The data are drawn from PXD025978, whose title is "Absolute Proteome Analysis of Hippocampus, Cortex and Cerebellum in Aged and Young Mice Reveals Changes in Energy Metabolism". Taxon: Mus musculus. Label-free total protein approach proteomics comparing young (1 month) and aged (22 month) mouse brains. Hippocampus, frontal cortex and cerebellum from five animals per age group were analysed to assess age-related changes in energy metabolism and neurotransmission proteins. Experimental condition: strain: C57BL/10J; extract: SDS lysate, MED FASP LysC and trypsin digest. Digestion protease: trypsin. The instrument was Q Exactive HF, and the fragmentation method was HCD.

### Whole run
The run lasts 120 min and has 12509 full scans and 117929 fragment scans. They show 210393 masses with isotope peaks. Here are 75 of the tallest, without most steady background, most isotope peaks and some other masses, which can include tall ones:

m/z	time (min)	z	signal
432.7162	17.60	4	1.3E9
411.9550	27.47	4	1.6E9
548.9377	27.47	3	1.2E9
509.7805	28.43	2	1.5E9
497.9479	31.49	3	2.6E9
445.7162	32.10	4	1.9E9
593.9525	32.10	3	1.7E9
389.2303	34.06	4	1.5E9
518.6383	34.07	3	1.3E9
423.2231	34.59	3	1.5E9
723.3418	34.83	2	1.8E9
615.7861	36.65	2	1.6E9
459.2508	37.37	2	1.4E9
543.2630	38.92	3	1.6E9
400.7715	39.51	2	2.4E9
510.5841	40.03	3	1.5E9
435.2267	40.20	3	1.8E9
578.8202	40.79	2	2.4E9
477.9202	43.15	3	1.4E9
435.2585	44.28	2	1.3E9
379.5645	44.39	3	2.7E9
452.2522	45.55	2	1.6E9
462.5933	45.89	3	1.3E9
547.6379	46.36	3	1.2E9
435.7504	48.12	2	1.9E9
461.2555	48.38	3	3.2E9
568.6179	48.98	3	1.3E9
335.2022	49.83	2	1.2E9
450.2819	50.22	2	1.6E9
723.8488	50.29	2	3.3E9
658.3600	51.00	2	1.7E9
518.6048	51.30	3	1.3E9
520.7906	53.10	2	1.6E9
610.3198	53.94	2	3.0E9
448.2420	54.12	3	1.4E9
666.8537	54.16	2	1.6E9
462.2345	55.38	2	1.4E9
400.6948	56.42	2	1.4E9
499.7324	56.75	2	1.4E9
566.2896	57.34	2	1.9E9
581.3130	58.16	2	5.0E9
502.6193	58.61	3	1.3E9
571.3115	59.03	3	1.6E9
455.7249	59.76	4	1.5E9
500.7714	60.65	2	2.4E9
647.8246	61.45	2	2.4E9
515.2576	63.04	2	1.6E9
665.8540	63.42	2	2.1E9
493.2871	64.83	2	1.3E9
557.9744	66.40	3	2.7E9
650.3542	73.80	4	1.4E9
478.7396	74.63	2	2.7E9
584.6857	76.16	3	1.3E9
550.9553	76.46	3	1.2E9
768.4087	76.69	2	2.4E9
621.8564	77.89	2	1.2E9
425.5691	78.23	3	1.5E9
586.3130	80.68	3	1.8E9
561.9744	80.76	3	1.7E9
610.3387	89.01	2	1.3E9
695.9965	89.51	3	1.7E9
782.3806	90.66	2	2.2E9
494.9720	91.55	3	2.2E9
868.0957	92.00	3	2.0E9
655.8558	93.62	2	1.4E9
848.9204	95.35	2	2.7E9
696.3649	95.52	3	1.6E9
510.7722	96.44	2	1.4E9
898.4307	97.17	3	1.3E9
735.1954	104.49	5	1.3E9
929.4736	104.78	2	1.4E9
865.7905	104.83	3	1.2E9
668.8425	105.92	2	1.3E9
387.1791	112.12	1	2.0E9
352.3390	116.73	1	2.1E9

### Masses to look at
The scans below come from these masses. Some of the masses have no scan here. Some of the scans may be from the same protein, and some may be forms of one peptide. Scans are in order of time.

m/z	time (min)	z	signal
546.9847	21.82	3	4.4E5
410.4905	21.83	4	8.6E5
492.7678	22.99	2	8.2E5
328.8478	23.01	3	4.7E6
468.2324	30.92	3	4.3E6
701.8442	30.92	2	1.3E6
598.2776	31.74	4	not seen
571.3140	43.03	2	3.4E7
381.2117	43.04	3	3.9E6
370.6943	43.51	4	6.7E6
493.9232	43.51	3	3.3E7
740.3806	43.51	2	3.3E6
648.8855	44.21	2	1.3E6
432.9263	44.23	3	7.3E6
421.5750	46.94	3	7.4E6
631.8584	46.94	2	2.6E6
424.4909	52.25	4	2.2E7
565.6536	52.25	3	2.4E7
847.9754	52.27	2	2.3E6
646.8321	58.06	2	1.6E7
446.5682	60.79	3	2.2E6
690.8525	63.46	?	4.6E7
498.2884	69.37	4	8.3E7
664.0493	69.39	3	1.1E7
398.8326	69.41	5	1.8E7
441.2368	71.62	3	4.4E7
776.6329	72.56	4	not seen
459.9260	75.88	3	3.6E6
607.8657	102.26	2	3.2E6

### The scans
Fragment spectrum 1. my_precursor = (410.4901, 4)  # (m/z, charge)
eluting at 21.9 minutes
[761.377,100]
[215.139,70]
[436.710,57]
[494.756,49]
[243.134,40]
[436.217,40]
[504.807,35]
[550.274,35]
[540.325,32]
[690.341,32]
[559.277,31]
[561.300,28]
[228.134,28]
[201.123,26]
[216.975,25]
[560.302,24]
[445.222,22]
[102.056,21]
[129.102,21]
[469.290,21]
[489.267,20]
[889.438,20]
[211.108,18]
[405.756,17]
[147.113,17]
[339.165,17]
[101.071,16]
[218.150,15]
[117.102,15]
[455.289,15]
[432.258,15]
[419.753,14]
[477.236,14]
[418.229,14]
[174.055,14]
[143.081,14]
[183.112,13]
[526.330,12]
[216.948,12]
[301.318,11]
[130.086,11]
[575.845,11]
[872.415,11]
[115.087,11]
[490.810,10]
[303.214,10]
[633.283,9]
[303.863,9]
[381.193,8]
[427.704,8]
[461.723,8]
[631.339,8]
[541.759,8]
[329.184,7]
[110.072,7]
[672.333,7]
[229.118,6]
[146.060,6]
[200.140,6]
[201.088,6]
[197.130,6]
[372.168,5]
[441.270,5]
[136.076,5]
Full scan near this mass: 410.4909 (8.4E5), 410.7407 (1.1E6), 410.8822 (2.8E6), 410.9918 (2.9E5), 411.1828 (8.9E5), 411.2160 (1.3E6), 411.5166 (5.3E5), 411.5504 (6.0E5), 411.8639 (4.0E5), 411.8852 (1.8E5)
Suggested sequence: RGRKPGSVVAAAAAEAK
P(correct): 0.99
Source protein: Methyl-CpG-binding protein 2 (Mecp2, Q9Z2D6)
Ions assigned:
mz,ion
147.113,y1
218.150,y2
418.229,y4
489.267,y5
560.302,y6
631.339,y7
419.753,b8++
469.290,b9++
504.807,b10++
540.325,b11++
575.845,b12++
129.102,y1-H2O
130.086,y1-NH3
200.140,y2-H2O
201.123,y2-NH3
329.184,y3-H2O
102.056,immonium E
Apparently also in the isolation window: LEVQAEEERK, 3+, precursor 410.88. Ions: b2 243.134, y2 303.214, y3 432.258, y4 561.300, y5 690.341, y6 761.377, y7 889.438

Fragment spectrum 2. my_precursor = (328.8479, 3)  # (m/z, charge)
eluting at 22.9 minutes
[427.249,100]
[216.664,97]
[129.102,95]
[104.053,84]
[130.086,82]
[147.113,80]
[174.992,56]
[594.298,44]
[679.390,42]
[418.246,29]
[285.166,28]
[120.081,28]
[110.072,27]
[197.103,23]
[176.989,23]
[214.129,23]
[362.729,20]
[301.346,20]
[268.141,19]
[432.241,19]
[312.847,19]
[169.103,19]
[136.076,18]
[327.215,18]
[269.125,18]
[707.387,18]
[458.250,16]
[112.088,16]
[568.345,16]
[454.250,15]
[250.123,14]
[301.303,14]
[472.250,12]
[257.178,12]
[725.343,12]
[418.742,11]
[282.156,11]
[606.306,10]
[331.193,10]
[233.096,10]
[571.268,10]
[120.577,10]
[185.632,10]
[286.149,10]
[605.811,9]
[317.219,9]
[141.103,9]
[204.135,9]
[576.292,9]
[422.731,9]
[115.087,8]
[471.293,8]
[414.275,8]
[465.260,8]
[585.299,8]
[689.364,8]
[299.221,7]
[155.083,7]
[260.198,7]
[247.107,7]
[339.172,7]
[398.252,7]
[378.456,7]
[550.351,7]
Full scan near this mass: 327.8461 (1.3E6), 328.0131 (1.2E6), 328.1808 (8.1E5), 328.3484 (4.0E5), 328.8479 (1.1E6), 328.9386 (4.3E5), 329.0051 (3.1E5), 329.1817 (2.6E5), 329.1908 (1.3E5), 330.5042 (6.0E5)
Suggested sequence: MERPGPGIK
P(correct): 0.99
Source protein: Inositol-3-phosphate synthase 1 (Isyna1, Q9JHU9)
Ions assigned:
mz,ion
147.113,y1
260.198,y2
317.219,y3
414.275,y4
471.293,y5
568.345,y6
362.729,y7++
427.249,y8++
285.166,y8+++
571.268,b5
725.343,b7
129.102,y1-H2O
130.086,y1-NH3
418.246,y8-H2O++
233.096,a2
104.053,immonium M
112.088,immonium R-NH3

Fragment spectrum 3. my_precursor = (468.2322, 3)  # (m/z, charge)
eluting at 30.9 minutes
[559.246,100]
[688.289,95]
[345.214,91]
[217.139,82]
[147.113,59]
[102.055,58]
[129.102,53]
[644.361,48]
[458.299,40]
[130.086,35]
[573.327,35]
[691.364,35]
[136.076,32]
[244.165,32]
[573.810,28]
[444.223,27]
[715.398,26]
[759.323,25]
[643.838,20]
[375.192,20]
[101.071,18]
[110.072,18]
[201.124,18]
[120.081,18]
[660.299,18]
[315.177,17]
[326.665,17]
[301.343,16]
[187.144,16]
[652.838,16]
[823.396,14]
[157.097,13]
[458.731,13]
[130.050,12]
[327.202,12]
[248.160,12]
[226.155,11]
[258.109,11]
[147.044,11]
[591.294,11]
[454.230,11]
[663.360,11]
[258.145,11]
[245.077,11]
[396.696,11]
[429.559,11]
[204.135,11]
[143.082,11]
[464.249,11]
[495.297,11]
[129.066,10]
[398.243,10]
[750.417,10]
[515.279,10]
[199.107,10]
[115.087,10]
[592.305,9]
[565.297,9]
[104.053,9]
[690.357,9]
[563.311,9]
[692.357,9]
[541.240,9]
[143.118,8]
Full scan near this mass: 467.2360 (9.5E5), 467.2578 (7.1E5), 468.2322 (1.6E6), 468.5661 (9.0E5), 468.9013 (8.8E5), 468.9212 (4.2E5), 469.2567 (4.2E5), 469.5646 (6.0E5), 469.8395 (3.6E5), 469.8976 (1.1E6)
Suggested sequence: RSAEDEAADLPTK
P(correct): 0.99
Source protein: PEST proteolytic signal-containing nuclear protein (Pcnp, Q6P8I4)
Ions assigned:
mz,ion
147.113,y1
248.160,y2
345.214,y3
458.299,y4
573.327,y5
644.361,y6
715.398,y7
315.177,b3
444.223,b4
559.246,b5
688.289,b6
759.323,b7
129.102,y1-H2O
130.086,y1-NH3
327.202,y3-H2O
541.240,b5-H2O
660.299,a6
115.087,internal-AA-CO
143.082,internal-AA
199.107,internal-PT
245.077,internal-ED
258.109,internal-AAD
102.055,immonium E

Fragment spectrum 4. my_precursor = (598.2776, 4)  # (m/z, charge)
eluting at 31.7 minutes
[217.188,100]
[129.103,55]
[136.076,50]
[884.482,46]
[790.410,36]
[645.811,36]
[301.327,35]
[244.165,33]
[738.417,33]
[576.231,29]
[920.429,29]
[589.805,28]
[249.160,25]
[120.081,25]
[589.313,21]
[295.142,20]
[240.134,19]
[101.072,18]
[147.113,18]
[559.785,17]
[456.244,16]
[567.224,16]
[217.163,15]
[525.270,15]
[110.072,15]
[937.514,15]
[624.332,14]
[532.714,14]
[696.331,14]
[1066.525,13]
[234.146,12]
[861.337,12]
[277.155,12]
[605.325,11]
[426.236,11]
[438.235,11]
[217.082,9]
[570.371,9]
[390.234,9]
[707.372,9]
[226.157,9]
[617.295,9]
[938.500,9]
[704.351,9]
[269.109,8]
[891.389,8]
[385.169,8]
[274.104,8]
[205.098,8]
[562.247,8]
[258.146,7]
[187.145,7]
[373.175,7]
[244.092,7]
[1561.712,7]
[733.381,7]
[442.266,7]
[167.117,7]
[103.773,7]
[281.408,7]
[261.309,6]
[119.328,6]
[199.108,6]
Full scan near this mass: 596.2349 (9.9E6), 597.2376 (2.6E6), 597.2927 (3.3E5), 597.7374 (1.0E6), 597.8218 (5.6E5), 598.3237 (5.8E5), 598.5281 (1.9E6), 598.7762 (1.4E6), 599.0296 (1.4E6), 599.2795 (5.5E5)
Suggested sequence: KEPTPATNGCTGDAN(deam)GHPQAPTPK
P(correct): 0.80
Source protein: Inositol-3-phosphate synthase 1 (Isyna1, Q9JHU9), if the peptide is right
Ions assigned:
mz,ion
147.113,y1
244.165,y2
442.266,y4
738.417,y7
438.235,y8++
559.785,y11++
617.295,y12++
645.811,y13++
696.331,y14++
258.146,b2
456.244,b4
277.155,b5++
624.332,b6
129.103,y1-H2O
226.157,y2-H2O
240.134,b2-H2O
707.372,b7-H2O
244.092,internal-GDA
274.104,internal-TGD
101.072,immonium Q
110.072,immonium H

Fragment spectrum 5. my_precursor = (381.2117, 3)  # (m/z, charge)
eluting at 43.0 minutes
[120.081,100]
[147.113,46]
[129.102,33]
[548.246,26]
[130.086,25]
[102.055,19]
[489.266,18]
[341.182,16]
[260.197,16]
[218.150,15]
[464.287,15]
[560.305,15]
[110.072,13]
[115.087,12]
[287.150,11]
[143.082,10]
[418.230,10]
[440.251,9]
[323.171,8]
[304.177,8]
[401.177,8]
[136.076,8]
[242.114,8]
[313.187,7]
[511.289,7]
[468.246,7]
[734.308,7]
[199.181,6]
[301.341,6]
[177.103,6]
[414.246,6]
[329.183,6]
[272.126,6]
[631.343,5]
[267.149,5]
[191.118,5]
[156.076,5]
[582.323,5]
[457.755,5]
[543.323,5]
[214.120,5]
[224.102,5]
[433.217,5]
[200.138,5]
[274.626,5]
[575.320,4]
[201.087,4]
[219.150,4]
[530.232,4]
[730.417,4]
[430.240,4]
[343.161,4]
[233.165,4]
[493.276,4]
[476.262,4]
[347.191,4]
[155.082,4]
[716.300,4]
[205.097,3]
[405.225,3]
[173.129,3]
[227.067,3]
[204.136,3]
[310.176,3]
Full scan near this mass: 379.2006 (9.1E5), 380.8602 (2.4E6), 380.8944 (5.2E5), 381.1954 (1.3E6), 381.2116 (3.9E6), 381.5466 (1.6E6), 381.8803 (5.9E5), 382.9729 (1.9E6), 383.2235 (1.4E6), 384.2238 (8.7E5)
Relative to scan 1, the neutral mass is about 497.32 Da lighter. The peaks in common include that scan's y1, y2, y4, y5, y6 and y7.
Suggested sequence: PGSVVAAAAAEAK
P(correct): 0.99
Source protein: Methyl-CpG-binding protein 2 (Mecp2, Q9Z2D6)
Ions assigned:
mz,ion
147.113,y1
218.150,y2
347.191,y3
418.230,y4
489.266,y5
560.305,y6
631.343,y7
155.082,b2
242.114,b3
341.182,b4
440.251,b5
511.289,b6
582.323,b7
129.102,y1-H2O
130.086,y1-NH3
200.138,y2-H2O
329.183,y3-H2O
224.102,b3-H2O
323.171,b4-H2O
493.276,b6-H2O
214.120,a3
313.187,a4
272.126,internal-AAE
343.161,internal-AAAE
102.055,immonium E
219.150,y2 isotope

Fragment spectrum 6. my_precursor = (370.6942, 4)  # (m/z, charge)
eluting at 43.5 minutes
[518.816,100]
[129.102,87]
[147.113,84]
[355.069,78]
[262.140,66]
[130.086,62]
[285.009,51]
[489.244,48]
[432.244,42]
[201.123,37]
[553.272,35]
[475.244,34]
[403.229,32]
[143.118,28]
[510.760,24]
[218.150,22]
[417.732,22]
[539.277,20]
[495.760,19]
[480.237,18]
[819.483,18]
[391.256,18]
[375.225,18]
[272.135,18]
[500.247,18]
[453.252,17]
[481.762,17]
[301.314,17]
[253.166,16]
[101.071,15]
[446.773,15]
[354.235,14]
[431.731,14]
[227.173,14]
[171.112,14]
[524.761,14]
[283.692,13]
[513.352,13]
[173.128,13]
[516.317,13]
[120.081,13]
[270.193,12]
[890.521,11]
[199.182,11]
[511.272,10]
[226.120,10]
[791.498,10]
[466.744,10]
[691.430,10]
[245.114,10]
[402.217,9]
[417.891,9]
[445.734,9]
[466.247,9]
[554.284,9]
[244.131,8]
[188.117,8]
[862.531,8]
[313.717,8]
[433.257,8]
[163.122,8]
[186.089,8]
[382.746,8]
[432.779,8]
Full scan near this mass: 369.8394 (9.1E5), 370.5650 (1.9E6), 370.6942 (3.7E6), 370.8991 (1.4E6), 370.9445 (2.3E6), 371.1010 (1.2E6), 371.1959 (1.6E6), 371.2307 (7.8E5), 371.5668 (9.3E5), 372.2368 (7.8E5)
Suggested sequence: DIRDFRSSAGLDK
P(correct): 0.99
Source protein: Inositol-3-phosphate synthase 1 (Isyna1, Q9JHU9)
Ions assigned:
mz,ion
147.113,y1
262.140,y2
375.225,y3
188.117,y3++
432.244,y4
417.891,y11+++
500.247,b4
402.217,b6++
445.734,b7++
489.244,b8++
524.761,b9++
553.272,b10++
129.102,y1-H2O
130.086,y1-NH3
244.131,y2-H2O
245.114,y2-NH3
481.762,y9-H2O++
539.277,y10-H2O++
480.237,b8-H2O++
201.123,a2
120.081,immonium F

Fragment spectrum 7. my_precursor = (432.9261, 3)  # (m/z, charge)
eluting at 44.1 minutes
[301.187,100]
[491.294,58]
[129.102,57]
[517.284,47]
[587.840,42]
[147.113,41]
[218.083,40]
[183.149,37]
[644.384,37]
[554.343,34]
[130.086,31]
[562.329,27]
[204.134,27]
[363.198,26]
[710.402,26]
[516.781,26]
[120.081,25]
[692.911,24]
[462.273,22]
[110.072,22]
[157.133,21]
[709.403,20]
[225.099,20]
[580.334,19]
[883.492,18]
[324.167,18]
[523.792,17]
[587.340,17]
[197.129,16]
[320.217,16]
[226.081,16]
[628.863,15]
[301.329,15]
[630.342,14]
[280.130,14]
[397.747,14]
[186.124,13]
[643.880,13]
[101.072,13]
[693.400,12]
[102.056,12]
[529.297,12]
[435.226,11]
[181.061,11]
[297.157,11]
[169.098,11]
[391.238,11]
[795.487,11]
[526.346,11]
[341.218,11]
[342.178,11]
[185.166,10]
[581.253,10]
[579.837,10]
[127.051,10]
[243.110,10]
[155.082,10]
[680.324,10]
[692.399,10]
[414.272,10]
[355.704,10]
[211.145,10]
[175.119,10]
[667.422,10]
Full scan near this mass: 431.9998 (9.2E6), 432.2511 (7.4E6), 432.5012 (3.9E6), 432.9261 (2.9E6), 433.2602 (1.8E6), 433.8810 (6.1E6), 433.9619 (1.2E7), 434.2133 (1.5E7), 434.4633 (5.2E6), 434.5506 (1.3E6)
Suggested sequence: LVRGQLTDIPGK
P(correct): 0.99
Source protein: Lysophospholipid acyltransferase 5 (Lpcat3, Q91V01)
Ions assigned:
mz,ion
147.113,y1
204.134,y2
301.187,y3
414.272,y4
529.297,y5
630.342,y6
554.343,b5
667.422,b6
883.492,b8
129.102,y1-H2O
130.086,y1-NH3
186.124,y2-H2O
185.166,a2
526.346,a5
101.072,immonium Q

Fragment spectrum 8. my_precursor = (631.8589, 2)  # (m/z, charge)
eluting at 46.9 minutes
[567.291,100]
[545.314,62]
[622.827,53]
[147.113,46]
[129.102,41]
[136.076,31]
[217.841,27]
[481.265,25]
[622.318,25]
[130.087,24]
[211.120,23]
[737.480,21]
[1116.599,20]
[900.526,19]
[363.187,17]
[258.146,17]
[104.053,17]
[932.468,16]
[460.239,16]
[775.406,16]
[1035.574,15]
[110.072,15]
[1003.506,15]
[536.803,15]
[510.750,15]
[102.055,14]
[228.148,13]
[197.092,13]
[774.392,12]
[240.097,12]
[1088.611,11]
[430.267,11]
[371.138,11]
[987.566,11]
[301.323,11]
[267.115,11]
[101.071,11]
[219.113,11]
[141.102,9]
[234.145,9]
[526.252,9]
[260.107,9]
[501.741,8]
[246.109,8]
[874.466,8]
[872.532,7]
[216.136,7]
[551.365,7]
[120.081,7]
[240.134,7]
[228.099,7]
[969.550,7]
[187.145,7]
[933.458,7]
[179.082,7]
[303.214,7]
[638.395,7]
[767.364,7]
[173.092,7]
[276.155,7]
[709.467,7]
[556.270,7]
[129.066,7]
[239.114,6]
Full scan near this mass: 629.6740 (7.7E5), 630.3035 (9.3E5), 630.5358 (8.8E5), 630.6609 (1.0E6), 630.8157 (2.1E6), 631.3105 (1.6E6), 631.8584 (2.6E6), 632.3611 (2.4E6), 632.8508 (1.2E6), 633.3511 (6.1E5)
Suggested sequence: ARPLISVYSEK
P(correct): 0.99
Source protein: Large ribosomal subunit protein uL4 (Rpl4, Q9D8E6)
Ions assigned:
mz,ion
147.113,y1
276.155,y2
363.187,y3
526.252,y4
1035.574,y9
228.148,b2
551.365,b5
638.395,b6
737.480,b7
900.526,b8
987.566,b9
1116.599,b10
129.102,y1-H2O
130.087,y1-NH3
258.146,y2-H2O
211.120,b2-NH3
969.550,b9-H2O
709.467,a7
872.532,a8
1088.611,a10
102.055,immonium E
136.076,immonium Y

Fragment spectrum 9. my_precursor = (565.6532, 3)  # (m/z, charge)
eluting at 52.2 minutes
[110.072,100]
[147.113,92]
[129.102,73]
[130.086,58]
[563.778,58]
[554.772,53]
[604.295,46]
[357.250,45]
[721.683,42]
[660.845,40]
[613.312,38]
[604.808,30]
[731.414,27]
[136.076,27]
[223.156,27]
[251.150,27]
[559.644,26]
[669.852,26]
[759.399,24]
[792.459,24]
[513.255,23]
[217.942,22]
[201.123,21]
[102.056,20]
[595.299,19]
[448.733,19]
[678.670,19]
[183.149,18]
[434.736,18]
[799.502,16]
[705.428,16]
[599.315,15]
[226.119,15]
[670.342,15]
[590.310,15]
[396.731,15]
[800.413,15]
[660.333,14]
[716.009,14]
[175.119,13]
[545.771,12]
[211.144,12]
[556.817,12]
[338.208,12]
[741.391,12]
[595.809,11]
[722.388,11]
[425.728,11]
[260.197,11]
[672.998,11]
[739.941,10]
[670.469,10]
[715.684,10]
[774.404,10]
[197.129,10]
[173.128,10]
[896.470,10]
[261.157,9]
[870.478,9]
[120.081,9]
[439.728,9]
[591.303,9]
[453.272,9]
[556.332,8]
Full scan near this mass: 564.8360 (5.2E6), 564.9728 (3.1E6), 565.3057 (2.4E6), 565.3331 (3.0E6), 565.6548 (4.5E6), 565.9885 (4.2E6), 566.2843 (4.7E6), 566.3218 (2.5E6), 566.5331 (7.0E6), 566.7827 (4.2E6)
Suggested sequence: ESSIRSVHETVLPIK
P(correct): 0.99
Source protein: Methyl-CpG-binding protein 2 (Mecp2, Q9Z2D6)
Ions assigned:
mz,ion
147.113,y1
260.197,y2
357.250,y3
739.941,y13++
660.333,b6
759.399,b7
448.733,b8++
513.255,b9++
563.778,b10++
613.312,b11++
669.852,b12++
129.102,y1-H2O
130.086,y1-NH3
741.391,b7-H2O
439.728,b8-H2O++
554.772,b10-H2O++
660.845,b12-H2O++
102.056,a1
559.644,precursor-H2O+++
173.128,internal-SI-CO
183.149,internal-LP-CO
201.123,internal-SI
211.144,internal-LP
110.072,immonium H

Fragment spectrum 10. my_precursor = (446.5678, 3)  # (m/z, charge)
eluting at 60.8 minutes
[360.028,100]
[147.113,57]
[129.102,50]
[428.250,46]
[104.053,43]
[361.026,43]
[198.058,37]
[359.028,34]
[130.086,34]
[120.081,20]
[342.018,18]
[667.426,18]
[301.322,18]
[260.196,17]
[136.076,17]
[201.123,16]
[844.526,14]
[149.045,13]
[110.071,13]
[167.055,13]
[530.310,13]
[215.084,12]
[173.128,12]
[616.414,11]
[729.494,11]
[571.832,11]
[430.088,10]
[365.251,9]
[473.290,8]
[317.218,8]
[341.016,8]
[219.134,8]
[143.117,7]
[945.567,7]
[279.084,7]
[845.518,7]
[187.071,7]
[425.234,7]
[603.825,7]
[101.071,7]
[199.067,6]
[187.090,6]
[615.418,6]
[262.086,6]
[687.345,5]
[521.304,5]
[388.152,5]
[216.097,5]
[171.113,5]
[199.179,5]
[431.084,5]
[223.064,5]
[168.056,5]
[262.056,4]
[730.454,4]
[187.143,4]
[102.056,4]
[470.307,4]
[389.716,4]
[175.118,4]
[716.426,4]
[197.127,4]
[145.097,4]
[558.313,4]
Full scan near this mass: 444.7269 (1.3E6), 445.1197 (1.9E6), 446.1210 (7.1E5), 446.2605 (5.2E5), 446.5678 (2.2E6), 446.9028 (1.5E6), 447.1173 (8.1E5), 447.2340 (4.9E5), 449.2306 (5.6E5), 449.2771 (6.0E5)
Suggested sequence: MM(ox)NTDLSRILK
P(correct): 0.90
Alternatives: M(ox)MNTDLSRILK, probability 0.05
Source protein: Large ribosomal subunit protein uL4 (Rpl4, Q9D8E6)
Ions assigned (first sequence):
mz,ion
147.113,y1
260.196,y2
187.143,y3++
616.414,y5
729.494,y6
365.251,y6++
844.526,y7
945.567,y8
473.290,y8++
530.310,y9++
603.825,y10++
279.084,b2
129.102,y1-H2O
130.086,y1-NH3
521.304,y9-H2O++
571.832,y10-CH4SO++
215.084,b2-CH4SO
425.234,precursor-CH4SO+++
470.307,internal-LSRI
104.053,immonium M

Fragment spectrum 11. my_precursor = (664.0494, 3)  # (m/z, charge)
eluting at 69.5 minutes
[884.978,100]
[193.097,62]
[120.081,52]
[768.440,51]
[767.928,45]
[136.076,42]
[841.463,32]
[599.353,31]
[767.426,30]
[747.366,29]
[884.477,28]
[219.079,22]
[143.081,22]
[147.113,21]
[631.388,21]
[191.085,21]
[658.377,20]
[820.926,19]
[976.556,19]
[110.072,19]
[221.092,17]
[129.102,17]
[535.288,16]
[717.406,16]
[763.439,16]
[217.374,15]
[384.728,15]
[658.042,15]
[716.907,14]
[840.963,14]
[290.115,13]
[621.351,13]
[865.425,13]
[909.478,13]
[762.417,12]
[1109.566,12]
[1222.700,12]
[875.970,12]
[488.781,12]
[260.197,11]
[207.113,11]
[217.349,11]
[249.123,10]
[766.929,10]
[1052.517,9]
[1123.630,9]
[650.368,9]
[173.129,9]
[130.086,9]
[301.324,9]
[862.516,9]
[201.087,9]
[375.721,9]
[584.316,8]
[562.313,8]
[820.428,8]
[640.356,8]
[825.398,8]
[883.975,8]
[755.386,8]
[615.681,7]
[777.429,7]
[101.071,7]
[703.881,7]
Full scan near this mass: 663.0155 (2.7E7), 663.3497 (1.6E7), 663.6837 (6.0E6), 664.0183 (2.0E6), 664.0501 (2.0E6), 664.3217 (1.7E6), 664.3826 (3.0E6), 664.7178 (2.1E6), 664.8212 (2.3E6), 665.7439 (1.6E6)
Suggested sequence: APIRPDIVNFVHTNLRK
P(correct): 0.99
Source protein: Large ribosomal subunit protein uL4 (Rpl4, Q9D8E6)
Ions assigned:
mz,ion
147.113,y1
631.388,y5
768.440,y6
384.728,y6++
650.368,b6
763.439,b7
862.516,b8
976.556,b9
488.781,b9++
1123.630,b10
562.313,b10++
1222.700,b11
129.102,y1-H2O
130.086,y1-NH3
375.721,y6-H2O++
767.928,y13-H2O++
658.042,precursor-H2O+++
658.377,precursor-NH3+++
110.072,immonium H
120.081,immonium F
Apparently also in the isolation window: SMAEFYPNLQK, 2+, precursor 664.32. Ions: b2 219.079, b3 290.115, y5 599.353, y6 762.417, y7 909.478, y9 1109.566

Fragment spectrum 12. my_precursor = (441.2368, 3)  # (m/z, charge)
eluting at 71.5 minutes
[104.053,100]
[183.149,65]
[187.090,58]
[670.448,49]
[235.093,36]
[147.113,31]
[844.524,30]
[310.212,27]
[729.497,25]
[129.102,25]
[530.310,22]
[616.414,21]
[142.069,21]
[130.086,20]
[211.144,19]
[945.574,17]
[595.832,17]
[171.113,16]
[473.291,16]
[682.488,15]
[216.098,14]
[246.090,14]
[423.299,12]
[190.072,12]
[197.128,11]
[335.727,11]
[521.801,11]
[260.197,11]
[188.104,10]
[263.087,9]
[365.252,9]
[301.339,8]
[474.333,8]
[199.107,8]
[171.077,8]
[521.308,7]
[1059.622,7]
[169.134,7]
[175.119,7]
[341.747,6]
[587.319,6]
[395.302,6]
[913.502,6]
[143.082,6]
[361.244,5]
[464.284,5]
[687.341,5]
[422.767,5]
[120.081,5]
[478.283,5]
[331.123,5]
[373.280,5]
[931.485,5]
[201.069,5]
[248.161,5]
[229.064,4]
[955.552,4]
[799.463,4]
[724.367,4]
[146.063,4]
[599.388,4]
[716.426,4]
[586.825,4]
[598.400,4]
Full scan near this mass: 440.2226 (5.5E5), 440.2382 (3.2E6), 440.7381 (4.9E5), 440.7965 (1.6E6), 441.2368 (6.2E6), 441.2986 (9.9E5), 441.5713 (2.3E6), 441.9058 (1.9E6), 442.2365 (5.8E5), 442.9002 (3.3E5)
Compared with scan 10, this peptide measures about 15.99 Da lighter. Recurring here: scan 10's y2, y5, y6, y6++, y7, y8, y8++ and y9++. Shifted by that mass, divided by the ion's charge: that scan's b2 to 263.087, y10++ to 595.832.
Suggested sequence: MMNTDLSRILK
P(correct): 0.99
Source protein: Large ribosomal subunit protein uL4 (Rpl4, Q9D8E6)
Ions assigned:
mz,ion
147.113,y1
260.197,y2
373.280,y3
616.414,y5
729.497,y6
365.252,y6++
844.524,y7
422.767,y7++
945.574,y8
473.291,y8++
1059.622,y9
530.310,y9++
595.832,y10++
263.087,b2
129.102,y1-H2O
130.086,y1-NH3
598.400,y5-H2O
599.388,y5-NH3
464.284,y8-H2O++
521.308,y9-H2O++
521.801,y9-NH3++
586.825,y10-H2O++
587.319,y10-NH3++
235.093,a2
188.104,internal-NT-CO
216.098,internal-NT
246.090,internal-MN
331.123,internal-NTD
104.053,immonium M

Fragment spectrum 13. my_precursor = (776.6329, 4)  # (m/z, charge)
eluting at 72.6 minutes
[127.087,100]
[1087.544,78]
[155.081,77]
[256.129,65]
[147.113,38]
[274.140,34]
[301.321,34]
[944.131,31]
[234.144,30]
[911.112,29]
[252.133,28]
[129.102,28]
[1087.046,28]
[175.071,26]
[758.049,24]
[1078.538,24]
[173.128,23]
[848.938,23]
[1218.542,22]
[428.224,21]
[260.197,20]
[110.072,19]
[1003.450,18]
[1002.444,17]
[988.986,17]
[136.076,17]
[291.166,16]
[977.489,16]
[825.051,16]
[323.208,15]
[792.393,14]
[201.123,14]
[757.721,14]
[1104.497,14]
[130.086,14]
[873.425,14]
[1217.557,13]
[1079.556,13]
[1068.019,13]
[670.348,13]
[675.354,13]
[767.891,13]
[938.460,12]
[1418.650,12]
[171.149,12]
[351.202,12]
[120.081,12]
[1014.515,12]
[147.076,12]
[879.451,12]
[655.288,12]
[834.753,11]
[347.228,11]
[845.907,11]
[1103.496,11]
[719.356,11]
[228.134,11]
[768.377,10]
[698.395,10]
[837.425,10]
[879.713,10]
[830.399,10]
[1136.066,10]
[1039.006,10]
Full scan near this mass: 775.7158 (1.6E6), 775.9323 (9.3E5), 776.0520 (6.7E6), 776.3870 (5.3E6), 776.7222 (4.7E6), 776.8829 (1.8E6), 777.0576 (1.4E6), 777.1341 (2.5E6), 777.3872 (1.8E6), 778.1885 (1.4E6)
Suggested sequence: SSVVDDMVHSNHVLYAPGERPDHCVVIK
P(correct): 0.90
Source protein: Inositol-3-phosphate synthase 1 (Isyna1, Q9JHU9)
Ions assigned:
mz,ion
147.113,y1
260.197,y2
698.395,y6
675.354,y12++
848.938,y15++
1136.066,y20++
757.721,y20+++
911.112,y24+++
944.131,y25+++
175.071,b2
274.140,b3
129.102,y1-H2O
130.086,y1-NH3
256.129,b3-H2O
147.076,a2
110.072,immonium H
136.076,immonium Y
758.049,y20+++ isotope

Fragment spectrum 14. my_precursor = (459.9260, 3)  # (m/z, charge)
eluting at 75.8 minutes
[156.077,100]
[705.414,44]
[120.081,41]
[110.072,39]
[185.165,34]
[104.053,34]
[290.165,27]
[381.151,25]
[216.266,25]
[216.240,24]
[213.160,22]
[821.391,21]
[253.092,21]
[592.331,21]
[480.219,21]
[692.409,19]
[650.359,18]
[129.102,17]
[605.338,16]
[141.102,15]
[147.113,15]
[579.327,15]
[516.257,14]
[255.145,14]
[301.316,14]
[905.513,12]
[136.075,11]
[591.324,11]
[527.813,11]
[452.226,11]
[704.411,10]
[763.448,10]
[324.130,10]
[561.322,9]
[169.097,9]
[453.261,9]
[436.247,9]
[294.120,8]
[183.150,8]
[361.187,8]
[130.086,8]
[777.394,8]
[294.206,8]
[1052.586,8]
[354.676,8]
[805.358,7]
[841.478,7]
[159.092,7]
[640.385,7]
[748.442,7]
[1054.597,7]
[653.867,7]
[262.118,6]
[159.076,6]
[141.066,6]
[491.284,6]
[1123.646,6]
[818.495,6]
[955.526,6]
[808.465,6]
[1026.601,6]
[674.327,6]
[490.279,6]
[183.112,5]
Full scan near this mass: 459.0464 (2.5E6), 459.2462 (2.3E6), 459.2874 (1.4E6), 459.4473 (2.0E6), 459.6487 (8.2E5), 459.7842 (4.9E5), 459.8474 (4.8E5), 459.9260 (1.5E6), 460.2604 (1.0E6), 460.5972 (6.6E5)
Suggested sequence: APIRPDIVNFVH
P(correct): 0.99
Source protein: Large ribosomal subunit protein uL4 (Rpl4, Q9D8E6)
Ions assigned:
mz,ion
156.077,y1
255.145,y2
516.257,y4
605.338,y10++
653.867,y11++
436.247,y11+++
169.097,b2
650.359,b6
763.448,b7
141.102,a2
361.187,internal-VNF
579.327,internal-PIRPD
692.409,internal-PIRPDI
110.072,immonium H
120.081,immonium F

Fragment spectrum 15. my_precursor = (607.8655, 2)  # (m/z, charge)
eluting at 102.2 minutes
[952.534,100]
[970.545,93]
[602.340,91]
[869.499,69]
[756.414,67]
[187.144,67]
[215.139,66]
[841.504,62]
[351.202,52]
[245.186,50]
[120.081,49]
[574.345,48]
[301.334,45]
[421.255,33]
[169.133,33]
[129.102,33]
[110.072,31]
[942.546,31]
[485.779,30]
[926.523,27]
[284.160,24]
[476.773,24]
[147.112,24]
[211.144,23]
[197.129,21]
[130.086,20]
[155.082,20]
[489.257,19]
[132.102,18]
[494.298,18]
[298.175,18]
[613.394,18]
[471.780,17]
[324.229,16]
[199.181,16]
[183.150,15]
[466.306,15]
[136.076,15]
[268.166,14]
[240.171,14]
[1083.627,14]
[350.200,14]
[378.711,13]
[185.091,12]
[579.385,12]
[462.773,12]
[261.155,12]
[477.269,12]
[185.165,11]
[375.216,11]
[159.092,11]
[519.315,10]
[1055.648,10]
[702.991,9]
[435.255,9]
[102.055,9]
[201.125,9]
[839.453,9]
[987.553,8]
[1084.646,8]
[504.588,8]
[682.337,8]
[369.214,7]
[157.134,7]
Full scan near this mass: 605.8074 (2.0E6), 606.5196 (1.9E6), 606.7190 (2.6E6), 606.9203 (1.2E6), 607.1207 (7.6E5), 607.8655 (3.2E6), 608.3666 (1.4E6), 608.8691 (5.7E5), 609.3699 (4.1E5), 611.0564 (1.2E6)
Suggested sequence: AFRNIPGITLL
P(correct): 0.99
Source protein: Large ribosomal subunit protein uL4 (Rpl4, Q9D8E6)
Ions assigned:
mz,ion
132.102,y1
245.186,y2
613.394,y6
375.216,b3
489.257,b4
602.340,b5
350.200,b6++
756.414,b7
378.711,b7++
869.499,b8
435.255,b8++
970.545,b9
485.779,b9++
1083.627,b10
952.534,b9-H2O
476.773,b9-H2O++
477.269,b9-NH3++
574.345,a5
841.504,a8
942.546,a9
155.082,internal-PG
183.150,internal-IP-CO
187.144,internal-IT-CO
197.129,internal-IT-H2O
211.144,internal-IP
215.139,internal-IT
268.166,internal-IPG
369.214,internal-PGIT
120.081,immonium F

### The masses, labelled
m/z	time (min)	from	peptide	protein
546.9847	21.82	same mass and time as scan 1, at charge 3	RGRKPGSVVAAAAAEAK	Mecp2
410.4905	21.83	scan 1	RGRKPGSVVAAAAAEAK	Mecp2
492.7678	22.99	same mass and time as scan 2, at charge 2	MERPGPGIK	Isyna1
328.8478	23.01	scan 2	MERPGPGIK	Isyna1
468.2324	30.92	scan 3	RSAEDEAADLPTK	Pcnp
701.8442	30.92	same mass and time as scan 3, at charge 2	RSAEDEAADLPTK	Pcnp
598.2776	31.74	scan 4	KEPTPATNGCTGDAN(deam)GHPQAPTPK (uncertain)	Isyna1, if the peptide is right
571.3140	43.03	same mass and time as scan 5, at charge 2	PGSVVAAAAAEAK	Mecp2
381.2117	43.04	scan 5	PGSVVAAAAAEAK	Mecp2
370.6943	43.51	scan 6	DIRDFRSSAGLDK	Isyna1
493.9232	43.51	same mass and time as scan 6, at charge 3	DIRDFRSSAGLDK	Isyna1
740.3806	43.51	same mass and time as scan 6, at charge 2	DIRDFRSSAGLDK	Isyna1
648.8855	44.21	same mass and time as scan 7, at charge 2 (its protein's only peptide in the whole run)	LVRGQLTDIPGK	Lpcat3 (rests on one peptide)
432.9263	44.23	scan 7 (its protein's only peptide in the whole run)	LVRGQLTDIPGK	Lpcat3 (rests on one peptide)
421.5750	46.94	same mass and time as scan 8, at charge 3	ARPLISVYSEK	Rpl4
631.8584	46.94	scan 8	ARPLISVYSEK	Rpl4
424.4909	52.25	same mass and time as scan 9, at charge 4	ESSIRSVHETVLPIK	Mecp2
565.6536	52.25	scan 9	ESSIRSVHETVLPIK	Mecp2
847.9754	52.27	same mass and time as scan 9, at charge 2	ESSIRSVHETVLPIK	Mecp2
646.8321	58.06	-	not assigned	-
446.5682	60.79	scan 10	MM(ox)NTDLSRILK (site uncertain)	Rpl4
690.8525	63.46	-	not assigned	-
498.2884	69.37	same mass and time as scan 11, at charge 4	APIRPDIVNFVHTNLRK	Rpl4
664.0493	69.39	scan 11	APIRPDIVNFVHTNLRK	Rpl4
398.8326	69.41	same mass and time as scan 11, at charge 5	APIRPDIVNFVHTNLRK	Rpl4
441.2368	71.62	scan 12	MMNTDLSRILK	Rpl4
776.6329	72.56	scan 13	SSVVDDMVHSNHVLYAPGERPDHCVVIK	Isyna1
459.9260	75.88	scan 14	APIRPDIVNFVH	Rpl4
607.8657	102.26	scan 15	AFRNIPGITLL	Rpl4

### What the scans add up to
- Scans 1, 5 and 9: 3 peptides of Methyl-CpG-binding protein 2 (Mecp2, Q9Z2D6). These scans cover residues 268-284 and 290-304 of its 484 residues.
- Scans 2, 6 and 13: 3 peptides of Inositol-3-phosphate synthase 1 (Isyna1, Q9JHU9). These scans cover residues 210-222, 357-384 and 508-516 of its 557 residues. Scan 4 may belong here too.
- Scans 8, 10, 11, 12, 14 and 15: 5 peptides of Large ribosomal subunit protein uL4 (Rpl4, Q9D8E6). These scans cover residues 4-14, 30-46, 220-230 and 284-294 of its 419 residues.